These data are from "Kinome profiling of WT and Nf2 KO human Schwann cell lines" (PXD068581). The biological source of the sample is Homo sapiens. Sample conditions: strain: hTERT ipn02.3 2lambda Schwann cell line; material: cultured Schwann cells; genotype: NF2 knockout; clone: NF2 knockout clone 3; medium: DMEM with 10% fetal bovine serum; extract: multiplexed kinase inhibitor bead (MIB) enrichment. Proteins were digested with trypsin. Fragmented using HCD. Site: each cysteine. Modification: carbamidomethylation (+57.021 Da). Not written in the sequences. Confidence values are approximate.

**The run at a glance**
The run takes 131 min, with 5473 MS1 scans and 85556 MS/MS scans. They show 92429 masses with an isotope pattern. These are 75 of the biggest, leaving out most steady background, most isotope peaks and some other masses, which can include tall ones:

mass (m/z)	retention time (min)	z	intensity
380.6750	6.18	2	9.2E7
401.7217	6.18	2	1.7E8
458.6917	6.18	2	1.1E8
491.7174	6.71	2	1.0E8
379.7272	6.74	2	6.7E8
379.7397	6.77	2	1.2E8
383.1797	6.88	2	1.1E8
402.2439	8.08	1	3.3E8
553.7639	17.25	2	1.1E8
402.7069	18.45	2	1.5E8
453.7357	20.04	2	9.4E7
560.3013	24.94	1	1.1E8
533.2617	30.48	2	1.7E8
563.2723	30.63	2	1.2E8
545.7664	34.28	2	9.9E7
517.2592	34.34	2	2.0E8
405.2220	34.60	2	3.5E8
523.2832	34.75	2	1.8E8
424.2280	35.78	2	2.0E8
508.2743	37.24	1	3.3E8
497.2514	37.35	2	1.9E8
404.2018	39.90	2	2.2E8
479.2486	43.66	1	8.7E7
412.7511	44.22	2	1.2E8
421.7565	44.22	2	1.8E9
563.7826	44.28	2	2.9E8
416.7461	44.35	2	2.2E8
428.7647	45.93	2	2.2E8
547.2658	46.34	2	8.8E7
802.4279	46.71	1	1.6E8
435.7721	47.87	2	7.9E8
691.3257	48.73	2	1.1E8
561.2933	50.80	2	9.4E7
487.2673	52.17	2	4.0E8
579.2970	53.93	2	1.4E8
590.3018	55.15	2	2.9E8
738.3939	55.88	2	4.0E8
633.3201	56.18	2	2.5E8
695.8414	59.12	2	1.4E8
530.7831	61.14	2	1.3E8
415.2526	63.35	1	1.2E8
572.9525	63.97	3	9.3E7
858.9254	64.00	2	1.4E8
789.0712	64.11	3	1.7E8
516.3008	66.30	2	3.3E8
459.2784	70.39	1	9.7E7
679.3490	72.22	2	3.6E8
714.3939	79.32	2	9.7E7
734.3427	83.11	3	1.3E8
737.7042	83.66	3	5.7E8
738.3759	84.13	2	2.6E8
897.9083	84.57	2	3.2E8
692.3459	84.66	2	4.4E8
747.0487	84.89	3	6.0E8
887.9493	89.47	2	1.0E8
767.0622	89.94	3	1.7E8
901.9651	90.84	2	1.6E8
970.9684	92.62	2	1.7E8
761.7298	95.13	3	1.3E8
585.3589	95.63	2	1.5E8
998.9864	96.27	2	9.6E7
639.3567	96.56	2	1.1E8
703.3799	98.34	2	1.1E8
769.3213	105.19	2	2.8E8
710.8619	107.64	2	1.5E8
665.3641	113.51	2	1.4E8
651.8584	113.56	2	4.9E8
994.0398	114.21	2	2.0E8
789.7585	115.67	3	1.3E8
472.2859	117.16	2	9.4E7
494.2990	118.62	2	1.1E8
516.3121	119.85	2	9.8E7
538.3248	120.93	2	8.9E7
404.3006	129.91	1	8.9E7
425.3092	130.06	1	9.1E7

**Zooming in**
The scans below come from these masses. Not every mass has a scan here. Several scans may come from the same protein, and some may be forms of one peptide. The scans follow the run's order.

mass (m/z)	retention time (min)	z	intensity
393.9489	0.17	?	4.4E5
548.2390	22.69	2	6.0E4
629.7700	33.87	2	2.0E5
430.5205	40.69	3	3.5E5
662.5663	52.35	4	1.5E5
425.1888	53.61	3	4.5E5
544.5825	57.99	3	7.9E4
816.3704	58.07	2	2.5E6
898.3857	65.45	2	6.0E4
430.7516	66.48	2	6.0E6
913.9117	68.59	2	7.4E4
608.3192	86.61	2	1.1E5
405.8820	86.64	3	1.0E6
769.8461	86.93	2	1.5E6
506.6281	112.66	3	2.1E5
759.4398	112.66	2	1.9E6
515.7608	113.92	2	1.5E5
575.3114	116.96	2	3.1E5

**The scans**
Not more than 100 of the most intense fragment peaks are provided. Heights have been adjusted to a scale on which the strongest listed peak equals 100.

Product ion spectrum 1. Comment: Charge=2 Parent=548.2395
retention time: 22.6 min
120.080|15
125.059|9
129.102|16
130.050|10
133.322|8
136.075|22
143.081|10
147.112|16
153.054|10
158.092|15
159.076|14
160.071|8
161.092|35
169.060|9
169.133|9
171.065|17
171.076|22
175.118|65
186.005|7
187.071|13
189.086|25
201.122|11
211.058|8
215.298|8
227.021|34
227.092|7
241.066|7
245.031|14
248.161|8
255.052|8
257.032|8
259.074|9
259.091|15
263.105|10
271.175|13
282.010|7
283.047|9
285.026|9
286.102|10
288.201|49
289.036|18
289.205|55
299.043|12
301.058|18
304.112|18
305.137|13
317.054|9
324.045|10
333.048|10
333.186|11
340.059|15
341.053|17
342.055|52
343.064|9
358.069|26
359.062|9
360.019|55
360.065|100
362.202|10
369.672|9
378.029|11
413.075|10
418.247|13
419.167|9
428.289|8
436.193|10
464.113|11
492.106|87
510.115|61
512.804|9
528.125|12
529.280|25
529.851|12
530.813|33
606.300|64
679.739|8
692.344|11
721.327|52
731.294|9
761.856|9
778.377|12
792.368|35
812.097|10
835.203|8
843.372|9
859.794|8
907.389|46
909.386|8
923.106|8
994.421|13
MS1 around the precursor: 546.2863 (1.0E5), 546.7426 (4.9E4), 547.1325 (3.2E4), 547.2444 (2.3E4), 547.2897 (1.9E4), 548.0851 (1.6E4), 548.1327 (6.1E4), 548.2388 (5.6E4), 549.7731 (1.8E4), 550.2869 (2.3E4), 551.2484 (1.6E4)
Fragment ions:
175.12,y1
436.19,y3
606.30,y5
721.33,y6
792.37,y7
907.39,y8
994.42,y9
189.09,b2
304.11,b3
158.09,y1-NH3
419.17,y3-NH3
171.08,b2-H2O
286.10,b3-H2O
161.09,a2
Best candidate: TSDADGLCTR
Confidence in the match: firm
From: Tyrosine-protein kinase CSK (CSK, P41240)

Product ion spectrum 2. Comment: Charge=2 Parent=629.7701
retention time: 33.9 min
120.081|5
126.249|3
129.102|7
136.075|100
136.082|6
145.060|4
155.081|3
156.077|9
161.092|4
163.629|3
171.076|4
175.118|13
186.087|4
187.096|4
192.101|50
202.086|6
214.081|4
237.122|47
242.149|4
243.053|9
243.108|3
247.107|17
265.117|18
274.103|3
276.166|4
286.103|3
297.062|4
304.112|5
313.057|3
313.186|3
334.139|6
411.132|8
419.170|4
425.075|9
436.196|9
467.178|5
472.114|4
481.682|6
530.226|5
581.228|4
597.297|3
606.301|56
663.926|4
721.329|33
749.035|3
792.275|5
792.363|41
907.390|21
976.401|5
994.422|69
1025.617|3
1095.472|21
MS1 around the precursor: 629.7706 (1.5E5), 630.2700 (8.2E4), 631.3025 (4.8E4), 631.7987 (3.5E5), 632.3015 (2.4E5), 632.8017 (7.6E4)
Compared with scan 1, this peptide measures about 163.06 Da heavier. Shared peaks include scan 1's y1, y3, y5, y6, y7, y8 and y9. Moved by the same mass: that scan's b3 to 467.18 (b4 here).
Fragment ions:
175.12,y1
276.17,y2
436.20,y3
606.30,y5
721.33,y6
792.36,y7
907.39,y8
994.42,y9
1095.47,y10
265.12,b2
467.18,b4
419.17,y3-NH3
247.11,b2-H2O
334.14,b3-H2O
237.12,a2
274.10,internal SDA
286.10,internal TSD-H2O
304.11,internal TSD
136.08,immonium Y
Best candidate: YTSDADGLCTR
Confidence in the match: firm
From: Tyrosine-protein kinase CSK (CSK, P41240)

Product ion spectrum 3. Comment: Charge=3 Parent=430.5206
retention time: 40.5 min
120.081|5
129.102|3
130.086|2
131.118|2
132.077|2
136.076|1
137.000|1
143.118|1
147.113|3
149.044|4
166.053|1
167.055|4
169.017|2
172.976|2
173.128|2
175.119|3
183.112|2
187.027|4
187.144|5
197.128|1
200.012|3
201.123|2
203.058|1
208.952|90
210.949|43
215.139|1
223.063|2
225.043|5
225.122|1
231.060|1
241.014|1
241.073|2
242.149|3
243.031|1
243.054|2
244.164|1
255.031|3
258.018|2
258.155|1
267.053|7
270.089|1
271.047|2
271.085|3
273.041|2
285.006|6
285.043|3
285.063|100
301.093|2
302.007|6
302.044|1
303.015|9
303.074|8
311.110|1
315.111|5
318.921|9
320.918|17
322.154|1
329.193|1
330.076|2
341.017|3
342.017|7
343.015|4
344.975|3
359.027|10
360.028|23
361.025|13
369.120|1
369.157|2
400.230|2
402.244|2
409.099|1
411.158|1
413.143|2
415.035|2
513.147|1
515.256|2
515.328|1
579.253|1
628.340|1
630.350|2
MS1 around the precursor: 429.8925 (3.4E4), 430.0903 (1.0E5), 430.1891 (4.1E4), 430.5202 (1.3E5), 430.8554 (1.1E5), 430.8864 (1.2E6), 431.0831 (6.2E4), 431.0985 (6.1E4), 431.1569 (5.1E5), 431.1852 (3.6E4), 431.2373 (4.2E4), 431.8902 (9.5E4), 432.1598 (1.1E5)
Fragment ions: nothing assigned
Best candidate: unassigned

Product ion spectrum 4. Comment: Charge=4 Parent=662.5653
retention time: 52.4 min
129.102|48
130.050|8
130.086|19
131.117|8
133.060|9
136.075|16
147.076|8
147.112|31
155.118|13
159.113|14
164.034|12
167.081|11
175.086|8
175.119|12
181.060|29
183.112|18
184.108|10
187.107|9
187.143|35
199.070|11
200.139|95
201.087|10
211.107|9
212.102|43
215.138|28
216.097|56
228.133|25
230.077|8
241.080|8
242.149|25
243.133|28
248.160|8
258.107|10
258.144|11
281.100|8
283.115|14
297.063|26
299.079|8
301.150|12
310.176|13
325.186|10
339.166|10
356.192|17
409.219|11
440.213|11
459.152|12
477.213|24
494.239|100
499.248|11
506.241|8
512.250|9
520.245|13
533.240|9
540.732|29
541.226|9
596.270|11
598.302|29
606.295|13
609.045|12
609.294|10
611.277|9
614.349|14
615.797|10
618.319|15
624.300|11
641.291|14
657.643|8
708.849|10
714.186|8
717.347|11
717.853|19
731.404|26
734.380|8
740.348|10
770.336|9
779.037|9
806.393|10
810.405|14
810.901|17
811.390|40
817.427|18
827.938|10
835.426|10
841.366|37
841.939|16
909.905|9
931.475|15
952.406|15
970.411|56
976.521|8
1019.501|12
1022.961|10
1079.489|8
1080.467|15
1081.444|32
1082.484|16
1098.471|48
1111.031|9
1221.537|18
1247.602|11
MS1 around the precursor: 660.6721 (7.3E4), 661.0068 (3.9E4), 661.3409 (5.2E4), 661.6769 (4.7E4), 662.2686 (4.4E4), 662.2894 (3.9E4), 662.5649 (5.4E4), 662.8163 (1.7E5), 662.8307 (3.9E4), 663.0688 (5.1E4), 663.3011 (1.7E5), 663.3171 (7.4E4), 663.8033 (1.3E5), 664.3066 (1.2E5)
Fragment ions: nothing assigned
Best candidate: no peptide assigned

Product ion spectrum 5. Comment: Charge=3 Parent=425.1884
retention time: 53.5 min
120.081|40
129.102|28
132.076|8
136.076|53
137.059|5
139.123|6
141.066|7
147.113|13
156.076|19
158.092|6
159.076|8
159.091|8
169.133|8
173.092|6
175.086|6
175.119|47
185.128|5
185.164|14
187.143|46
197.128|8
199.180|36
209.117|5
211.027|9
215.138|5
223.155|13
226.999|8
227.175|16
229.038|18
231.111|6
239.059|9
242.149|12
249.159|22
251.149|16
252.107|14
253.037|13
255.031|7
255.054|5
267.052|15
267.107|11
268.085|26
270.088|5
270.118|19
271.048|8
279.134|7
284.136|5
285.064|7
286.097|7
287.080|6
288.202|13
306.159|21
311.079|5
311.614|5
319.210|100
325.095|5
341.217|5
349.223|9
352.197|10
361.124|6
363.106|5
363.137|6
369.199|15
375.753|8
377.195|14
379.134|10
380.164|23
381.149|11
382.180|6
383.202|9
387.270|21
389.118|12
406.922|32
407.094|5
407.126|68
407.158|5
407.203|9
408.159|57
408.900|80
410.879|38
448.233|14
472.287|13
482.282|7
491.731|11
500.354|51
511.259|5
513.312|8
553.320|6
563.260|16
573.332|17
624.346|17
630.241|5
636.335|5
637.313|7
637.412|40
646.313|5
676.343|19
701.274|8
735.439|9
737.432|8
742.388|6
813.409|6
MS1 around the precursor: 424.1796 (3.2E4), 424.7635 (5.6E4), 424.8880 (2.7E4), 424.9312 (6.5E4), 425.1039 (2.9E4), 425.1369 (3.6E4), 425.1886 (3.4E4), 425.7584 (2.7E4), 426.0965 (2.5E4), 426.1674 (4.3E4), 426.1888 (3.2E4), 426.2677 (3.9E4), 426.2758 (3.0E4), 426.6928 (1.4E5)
Fragment ions:
175.12,y1
306.16,y2
377.20,y3
448.23,y4
563.26,y5
676.34,y6
813.41,y7
407.20,y7++
158.09,y1-NH3
491.73,y8-NH3++
159.09,immonium W
Best candidate: NCWHLDAAMR
Confidence in the match: good
From: Tyrosine-protein kinase CSK (CSK, P41240)

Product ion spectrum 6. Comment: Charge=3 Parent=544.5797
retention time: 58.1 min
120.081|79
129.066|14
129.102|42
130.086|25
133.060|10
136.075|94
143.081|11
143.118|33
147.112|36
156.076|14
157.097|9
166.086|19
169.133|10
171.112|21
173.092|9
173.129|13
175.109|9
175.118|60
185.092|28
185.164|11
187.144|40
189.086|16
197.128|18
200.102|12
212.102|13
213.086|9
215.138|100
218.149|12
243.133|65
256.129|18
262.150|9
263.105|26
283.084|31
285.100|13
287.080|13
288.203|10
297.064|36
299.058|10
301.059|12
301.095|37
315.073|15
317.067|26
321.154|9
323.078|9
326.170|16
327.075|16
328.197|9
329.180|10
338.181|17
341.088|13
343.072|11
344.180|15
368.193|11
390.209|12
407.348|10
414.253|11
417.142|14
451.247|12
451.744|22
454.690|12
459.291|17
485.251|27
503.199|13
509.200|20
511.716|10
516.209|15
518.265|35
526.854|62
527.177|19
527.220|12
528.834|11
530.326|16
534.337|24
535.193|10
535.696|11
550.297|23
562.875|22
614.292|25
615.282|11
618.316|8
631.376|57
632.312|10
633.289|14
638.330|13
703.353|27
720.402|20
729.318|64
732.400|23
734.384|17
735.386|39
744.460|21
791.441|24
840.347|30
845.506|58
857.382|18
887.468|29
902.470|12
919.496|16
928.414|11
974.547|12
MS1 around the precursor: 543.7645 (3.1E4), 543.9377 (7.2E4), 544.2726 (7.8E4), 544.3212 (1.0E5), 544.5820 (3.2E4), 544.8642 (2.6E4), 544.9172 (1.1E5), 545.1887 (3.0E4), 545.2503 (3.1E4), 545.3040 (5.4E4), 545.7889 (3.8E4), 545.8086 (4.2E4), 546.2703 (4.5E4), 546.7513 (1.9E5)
Fragment ions:
175.12,y1
338.18,y2
485.25,y3
614.29,y4
729.32,y5
857.38,y6
928.41,y7
633.29,b6
321.15,y2-NH3
840.35,y6-NH3
516.21,b5-H2O
615.28,b6-H2O
329.18,internal GTVA
120.08,immonium F
136.08,immonium Y
Best candidate: VM[+15.9949]EGTVAAQDEFYR
Confidence in the match: firm
From: Tyrosine-protein kinase CSK (CSK, P41240)

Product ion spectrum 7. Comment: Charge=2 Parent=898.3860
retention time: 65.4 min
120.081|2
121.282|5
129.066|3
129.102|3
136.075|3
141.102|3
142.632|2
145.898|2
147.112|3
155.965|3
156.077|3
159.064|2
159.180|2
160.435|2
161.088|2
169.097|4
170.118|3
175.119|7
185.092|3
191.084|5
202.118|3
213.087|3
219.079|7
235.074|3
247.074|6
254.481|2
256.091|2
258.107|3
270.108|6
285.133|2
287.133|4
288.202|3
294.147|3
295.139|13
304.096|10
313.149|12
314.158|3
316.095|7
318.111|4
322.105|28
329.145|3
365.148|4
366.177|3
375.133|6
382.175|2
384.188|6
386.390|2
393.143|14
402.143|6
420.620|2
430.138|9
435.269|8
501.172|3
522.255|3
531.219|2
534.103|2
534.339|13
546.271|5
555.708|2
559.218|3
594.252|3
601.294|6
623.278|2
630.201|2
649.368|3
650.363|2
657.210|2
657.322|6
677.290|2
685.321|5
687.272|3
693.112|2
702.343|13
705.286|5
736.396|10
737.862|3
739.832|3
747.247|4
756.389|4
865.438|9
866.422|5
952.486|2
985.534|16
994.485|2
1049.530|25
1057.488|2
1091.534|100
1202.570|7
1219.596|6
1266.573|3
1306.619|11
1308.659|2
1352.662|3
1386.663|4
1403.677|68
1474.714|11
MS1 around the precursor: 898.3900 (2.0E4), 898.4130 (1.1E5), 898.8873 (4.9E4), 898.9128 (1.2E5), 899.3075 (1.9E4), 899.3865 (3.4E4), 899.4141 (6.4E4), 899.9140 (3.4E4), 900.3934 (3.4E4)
Fragment ions:
147.11,y1
294.15,y2
522.26,y4
685.32,y5
952.49,y8
1049.53,y9
1266.57,y11
739.83,y13++
247.07,b2
318.11,b3
747.25,b7
129.10,y1-H2O
985.53,y9-CH4SO
219.08,a2
136.08,immonium Y
Best candidate: MDAPDGCPPAVYEVM[+15.9949]K
Confidence in the match: good
From: Tyrosine-protein kinase CSK (CSK, P41240)

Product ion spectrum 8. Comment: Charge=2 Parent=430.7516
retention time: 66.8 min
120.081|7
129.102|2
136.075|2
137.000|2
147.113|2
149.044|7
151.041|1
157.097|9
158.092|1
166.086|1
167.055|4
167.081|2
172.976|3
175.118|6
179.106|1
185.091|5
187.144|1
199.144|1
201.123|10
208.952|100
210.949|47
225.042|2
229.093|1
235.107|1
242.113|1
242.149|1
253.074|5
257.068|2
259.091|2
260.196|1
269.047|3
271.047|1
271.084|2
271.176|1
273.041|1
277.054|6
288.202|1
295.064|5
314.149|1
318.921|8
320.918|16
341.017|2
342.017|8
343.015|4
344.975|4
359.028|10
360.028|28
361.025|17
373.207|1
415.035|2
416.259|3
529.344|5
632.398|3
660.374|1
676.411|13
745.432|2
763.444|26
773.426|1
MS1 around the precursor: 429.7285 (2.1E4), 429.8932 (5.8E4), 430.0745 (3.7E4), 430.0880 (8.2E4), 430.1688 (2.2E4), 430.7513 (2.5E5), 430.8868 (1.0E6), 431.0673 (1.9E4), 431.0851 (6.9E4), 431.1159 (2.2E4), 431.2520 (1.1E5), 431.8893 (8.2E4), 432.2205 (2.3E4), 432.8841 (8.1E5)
Fragment ions:
175.12,y1
288.20,y2
416.26,y3
529.34,y4
676.41,y5
763.44,y6
185.09,b2
158.09,y1-NH3
271.18,y2-NH3
745.43,y6-H2O
167.08,b2-H2O
314.15,b3-H2O
157.10,a2
120.08,immonium F
Best candidate: PSFLQLR
Confidence in the match: firm
From: Tyrosine-protein kinase CSK (CSK, P41240) (or a close relative)

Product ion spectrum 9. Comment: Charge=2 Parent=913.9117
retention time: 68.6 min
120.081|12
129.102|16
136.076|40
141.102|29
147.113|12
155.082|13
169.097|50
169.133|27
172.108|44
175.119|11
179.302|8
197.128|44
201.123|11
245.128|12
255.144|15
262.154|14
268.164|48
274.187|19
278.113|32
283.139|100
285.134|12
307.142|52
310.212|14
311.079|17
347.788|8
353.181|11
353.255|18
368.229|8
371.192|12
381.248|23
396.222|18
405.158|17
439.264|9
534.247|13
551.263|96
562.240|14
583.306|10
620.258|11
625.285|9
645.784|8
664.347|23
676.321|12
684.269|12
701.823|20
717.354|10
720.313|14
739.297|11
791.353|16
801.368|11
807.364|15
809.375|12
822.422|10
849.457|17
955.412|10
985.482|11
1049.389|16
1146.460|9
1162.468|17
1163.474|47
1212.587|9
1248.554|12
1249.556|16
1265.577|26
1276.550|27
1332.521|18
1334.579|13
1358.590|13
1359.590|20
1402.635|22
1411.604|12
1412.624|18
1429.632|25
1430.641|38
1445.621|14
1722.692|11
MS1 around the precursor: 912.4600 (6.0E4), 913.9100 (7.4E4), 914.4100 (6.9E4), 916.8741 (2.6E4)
Fragment ions:
147.11,y1
307.14,y2
551.26,y4
664.35,y5
1265.58,y11
1402.64,y12
701.82,y12++
278.11,b2
562.24,b4
720.31,b6
791.35,b7
1163.47,b10
1276.55,b11
129.10,y1-H2O
1248.55,y11-NH3
534.25,a4
405.16,internal PFC
120.08,immonium F
136.08,immonium Y
1249.56,y11-NH3 isotope
Best candidate: YNFHGTAEQDLPFCK
Confidence in the match: firm
From: Tyrosine-protein kinase CSK (CSK, P41240)

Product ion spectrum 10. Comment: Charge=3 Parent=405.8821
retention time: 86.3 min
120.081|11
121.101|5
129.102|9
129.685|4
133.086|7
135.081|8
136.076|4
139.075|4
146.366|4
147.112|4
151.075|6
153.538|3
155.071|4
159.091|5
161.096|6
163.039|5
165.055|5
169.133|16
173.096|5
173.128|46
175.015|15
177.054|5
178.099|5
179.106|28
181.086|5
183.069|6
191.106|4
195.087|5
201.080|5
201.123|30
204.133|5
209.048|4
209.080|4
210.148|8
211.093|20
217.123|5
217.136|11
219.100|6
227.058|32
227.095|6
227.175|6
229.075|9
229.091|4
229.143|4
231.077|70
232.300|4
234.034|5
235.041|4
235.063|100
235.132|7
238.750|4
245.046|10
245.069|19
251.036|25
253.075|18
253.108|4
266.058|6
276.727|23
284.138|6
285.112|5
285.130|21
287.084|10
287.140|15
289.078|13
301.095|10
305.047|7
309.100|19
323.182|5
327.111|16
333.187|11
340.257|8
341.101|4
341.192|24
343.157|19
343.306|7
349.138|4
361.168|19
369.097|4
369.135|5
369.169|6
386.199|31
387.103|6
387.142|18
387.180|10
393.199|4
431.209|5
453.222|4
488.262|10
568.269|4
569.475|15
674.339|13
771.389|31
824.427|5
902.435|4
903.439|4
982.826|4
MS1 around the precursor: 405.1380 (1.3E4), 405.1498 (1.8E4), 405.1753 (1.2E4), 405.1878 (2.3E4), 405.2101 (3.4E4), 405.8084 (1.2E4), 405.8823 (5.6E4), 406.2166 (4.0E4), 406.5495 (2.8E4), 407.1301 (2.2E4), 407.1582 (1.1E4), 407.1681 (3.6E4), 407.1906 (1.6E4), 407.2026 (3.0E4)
Fragment ions:
147.11,y1
204.13,y2
341.19,y3
488.26,y4
674.34,y5
771.39,y6
386.20,y6++
902.44,y7
201.12,b2
129.10,y1-H2O
323.18,y3-H2O
173.13,a2
120.08,immonium F
159.09,immonium W
903.44,y7 isotope
Best candidate: LSLMPWFHGK
Confidence in the match: firm
From: Tyrosine-protein kinase CSK (CSK, P41240) (or a close relative)

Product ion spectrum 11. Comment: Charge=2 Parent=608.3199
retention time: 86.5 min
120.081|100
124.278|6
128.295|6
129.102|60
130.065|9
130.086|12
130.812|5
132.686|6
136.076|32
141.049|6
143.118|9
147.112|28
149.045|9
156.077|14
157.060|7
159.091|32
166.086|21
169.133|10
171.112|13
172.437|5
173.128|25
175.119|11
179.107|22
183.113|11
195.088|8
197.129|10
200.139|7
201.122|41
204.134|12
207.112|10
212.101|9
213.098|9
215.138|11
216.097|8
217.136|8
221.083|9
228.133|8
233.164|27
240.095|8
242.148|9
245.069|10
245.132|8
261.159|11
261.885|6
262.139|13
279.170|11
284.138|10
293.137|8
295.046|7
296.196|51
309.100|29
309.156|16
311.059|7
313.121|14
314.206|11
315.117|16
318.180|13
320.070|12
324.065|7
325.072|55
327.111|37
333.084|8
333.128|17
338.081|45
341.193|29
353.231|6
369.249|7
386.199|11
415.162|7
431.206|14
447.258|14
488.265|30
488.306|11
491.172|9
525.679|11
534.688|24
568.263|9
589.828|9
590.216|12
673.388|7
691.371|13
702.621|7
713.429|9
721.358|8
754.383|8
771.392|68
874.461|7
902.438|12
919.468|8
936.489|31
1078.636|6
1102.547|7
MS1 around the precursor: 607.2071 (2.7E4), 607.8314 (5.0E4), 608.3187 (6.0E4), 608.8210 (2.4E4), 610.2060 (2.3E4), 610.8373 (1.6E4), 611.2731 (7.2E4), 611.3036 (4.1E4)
Same neutral mass as scan 10, at another charge and at about the same time. The peaks in common include that scan's b2, y1, y2, y3, y4, y6, y6++ and y7.
Fragment ions:
147.11,y1
204.13,y2
341.19,y3
488.27,y4
771.39,y6
386.20,y6++
902.44,y7
1102.55,y9
201.12,b2
314.21,b3
129.10,y1-H2O
130.09,y1-NH3
183.11,b2-H2O
296.20,b3-H2O
173.13,a2
431.21,internal PWF
568.26,internal PWFH
120.08,immonium F
159.09,immonium W
Best candidate: LSLMPWFHGK
Confidence in the match: firm
From: Tyrosine-protein kinase CSK (CSK, P41240) (or a close relative)

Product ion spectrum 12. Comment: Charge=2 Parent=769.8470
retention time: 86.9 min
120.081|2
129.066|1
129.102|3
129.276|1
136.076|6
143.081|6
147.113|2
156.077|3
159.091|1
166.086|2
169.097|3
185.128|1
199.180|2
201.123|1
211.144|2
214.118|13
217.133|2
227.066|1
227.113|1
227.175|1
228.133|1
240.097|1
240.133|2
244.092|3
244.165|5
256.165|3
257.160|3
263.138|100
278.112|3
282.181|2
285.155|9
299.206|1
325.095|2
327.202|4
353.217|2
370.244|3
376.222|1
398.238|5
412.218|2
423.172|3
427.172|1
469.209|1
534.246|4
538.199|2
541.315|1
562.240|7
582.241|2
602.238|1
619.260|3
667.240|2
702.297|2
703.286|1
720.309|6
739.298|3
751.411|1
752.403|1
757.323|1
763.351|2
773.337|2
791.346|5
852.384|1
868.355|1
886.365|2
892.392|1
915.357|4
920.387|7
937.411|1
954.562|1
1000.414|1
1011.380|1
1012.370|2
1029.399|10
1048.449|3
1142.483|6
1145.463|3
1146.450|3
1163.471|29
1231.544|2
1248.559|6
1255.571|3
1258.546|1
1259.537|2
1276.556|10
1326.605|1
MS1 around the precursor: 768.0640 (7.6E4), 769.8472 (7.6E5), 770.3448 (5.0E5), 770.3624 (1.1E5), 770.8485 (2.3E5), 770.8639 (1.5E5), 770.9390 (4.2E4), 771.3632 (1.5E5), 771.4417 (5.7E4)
Compared with scan 9, this peptide measures about 288.13 Da lighter. Recurring here: that scan's b2, b4, b6, b7, b10 and b11. Shifted by that mass: that scan's y4 to 263.14 (y2 here), y5 to 376.22 (y3 here).
Fragment ions:
166.09,y1
263.14,y2
376.22,y3
278.11,b2
562.24,b4
619.26,b5
720.31,b6
791.35,b7
920.39,b8
1048.45,b9
1163.47,b10
582.24,b10++
1276.56,b11
602.24,b5-NH3
702.30,b6-H2O
703.29,b6-NH3
773.34,b7-H2O
1145.46,b10-H2O
1146.45,b10-NH3
1258.55,b11-H2O
1259.54,b11-NH3
534.25,a4
763.35,a7
892.39,a8
1248.56,a11
211.14,internal LP
244.09,internal QD
120.08,immonium F
136.08,immonium Y
Best candidate: YNFHGTAEQDLPF
Confidence in the match: firm
From: Tyrosine-protein kinase CSK (CSK, P41240)

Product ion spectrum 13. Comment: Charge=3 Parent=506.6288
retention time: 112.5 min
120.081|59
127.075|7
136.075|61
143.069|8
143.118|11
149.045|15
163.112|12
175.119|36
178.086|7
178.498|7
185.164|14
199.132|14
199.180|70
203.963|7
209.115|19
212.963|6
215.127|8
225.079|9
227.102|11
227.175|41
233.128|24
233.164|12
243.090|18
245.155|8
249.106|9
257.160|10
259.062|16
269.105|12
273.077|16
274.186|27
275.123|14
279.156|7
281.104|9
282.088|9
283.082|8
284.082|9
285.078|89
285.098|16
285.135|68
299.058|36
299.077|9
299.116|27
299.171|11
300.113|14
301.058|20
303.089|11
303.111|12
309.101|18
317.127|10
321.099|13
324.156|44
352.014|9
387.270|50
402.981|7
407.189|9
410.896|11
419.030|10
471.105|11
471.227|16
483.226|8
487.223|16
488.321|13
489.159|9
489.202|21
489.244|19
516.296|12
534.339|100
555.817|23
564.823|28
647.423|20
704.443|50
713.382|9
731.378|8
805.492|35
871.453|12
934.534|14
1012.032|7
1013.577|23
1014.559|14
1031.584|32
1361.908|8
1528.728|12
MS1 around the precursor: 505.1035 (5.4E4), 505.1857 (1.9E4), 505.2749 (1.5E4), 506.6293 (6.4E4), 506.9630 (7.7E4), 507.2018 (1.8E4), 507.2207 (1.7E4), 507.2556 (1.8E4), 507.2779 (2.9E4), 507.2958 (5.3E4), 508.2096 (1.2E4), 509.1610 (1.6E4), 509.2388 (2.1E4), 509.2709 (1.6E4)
Fragment ions:
175.12,y1
274.19,y2
387.27,y3
534.34,y4
647.42,y5
704.44,y6
805.49,y7
934.53,y8
1031.58,y9
516.30,y9++
564.82,y10++
227.18,b2
713.38,b6
871.45,b8
257.16,y2-NH3
1013.58,y9-H2O
1014.56,y9-NH3
555.82,y10-H2O++
199.18,a2
227.10,internal PE
324.16,internal PPE
120.08,immonium F
136.08,immonium Y
Best candidate: LLYPPETGLFLVR
Confidence in the match: firm
From: Tyrosine-protein kinase CSK (CSK, P41240)

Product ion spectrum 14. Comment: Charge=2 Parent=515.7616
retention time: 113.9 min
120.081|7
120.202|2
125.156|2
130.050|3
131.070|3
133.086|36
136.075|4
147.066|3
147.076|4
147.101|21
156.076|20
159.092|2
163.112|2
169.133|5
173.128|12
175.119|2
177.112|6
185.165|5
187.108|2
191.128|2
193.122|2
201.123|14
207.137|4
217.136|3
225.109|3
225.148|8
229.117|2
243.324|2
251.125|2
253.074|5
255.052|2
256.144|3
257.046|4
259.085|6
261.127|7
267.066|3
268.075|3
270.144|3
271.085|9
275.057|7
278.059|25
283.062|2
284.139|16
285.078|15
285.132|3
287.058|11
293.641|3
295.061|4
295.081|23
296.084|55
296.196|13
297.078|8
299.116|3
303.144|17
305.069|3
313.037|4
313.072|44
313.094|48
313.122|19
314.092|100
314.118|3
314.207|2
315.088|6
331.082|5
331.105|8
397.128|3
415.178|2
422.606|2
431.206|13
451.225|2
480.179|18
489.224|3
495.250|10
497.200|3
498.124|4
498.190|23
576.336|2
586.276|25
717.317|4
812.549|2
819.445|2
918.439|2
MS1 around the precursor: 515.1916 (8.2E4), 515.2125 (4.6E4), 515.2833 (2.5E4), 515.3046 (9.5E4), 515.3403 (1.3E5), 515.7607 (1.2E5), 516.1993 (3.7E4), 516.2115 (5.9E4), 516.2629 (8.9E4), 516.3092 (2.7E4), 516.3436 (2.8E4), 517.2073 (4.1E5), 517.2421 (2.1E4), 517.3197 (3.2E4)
Against scan 10, the neutral mass is about 185.12 Da lighter. Recurring here: that scan's b2. Moved by the same mass, divided by the ion's charge: scan 10's y3 to 156.08 (y1 here), y4 to 303.14 (y2 here), y5 to 489.22 (y3 here), y6 to 586.28 (y4 here), y6++ to 293.64 (y4++ here).
Fragment ions:
156.08,y1
303.14,y2
489.22,y3
586.28,y4
293.64,y4++
717.32,y5
201.12,b2
314.21,b3
285.13,y2-H2O
296.20,b3-H2O
173.13,a2
120.08,immonium F
159.09,immonium W
Best candidate: LSLMPWFH
Confidence in the match: firm
From: Tyrosine-protein kinase CSK (CSK, P41240) (or a close relative)

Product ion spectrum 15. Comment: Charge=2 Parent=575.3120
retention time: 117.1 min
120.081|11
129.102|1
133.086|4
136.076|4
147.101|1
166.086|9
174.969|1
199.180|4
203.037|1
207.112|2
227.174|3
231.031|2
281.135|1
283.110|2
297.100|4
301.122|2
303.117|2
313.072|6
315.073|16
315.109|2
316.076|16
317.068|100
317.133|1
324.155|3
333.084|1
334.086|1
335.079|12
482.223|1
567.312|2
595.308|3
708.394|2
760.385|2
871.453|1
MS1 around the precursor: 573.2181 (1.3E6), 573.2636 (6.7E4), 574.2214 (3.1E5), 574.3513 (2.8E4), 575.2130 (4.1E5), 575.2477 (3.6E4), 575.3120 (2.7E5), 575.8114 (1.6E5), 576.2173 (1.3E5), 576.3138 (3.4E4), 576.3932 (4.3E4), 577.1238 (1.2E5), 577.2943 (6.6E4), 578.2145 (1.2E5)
Compared with scan 13, the neutral mass is about 368.26 Da lighter. Shared peaks include scan 13's b2 and b8. Shifted by that mass: that scan's y4 to 166.09 (y1 here).
Fragment ions:
166.09,y1
760.39,y7
227.17,b2
871.45,b8
199.18,a2
120.08,immonium F
136.08,immonium Y
Best candidate: LLYPPETGLF
Confidence in the match: fair
From: Tyrosine-protein kinase CSK (CSK, P41240), if the peptide is right

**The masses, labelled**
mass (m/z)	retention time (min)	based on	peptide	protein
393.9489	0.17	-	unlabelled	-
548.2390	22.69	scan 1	TSDADGLCTR	CSK
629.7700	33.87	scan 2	YTSDADGLCTR	CSK
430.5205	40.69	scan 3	unlabelled	-
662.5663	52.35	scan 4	unlabelled	-
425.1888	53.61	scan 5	NCWHLDAAMR	CSK
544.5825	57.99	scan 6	VM[+15.9949]EGTVAAQDEFYR	CSK
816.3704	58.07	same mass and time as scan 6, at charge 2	VM[+15.9949]EGTVAAQDEFYR	CSK
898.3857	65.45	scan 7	MDAPDGCPPAVYEVM[+15.9949]K	CSK
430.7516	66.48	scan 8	PSFLQLR	CSK (or a close relative)
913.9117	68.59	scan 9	YNFHGTAEQDLPFCK	CSK
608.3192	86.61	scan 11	LSLMPWFHGK	CSK (or a close relative)
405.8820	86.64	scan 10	LSLMPWFHGK	CSK (or a close relative)
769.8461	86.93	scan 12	YNFHGTAEQDLPF	CSK
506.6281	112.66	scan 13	LLYPPETGLFLVR	CSK
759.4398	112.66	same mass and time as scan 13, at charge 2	LLYPPETGLFLVR	CSK
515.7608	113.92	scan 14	LSLMPWFH	CSK (or a close relative)
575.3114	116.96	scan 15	LLYPPETGLF (uncertain)	CSK, if the peptide is right

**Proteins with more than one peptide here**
- Scans 1, 2, 5, 6, 7, 8, 9, 10, 11, 12, 13 and 14: 11 peptides of Tyrosine-protein kinase CSK (CSK, P41240). These scans cover residues 18-32, 77-86, 95-107, 156-166, 172-185 and 405-437 of its 450 residues. 3 of the peptides could also come from a close relative. Scan 15 may belong here too.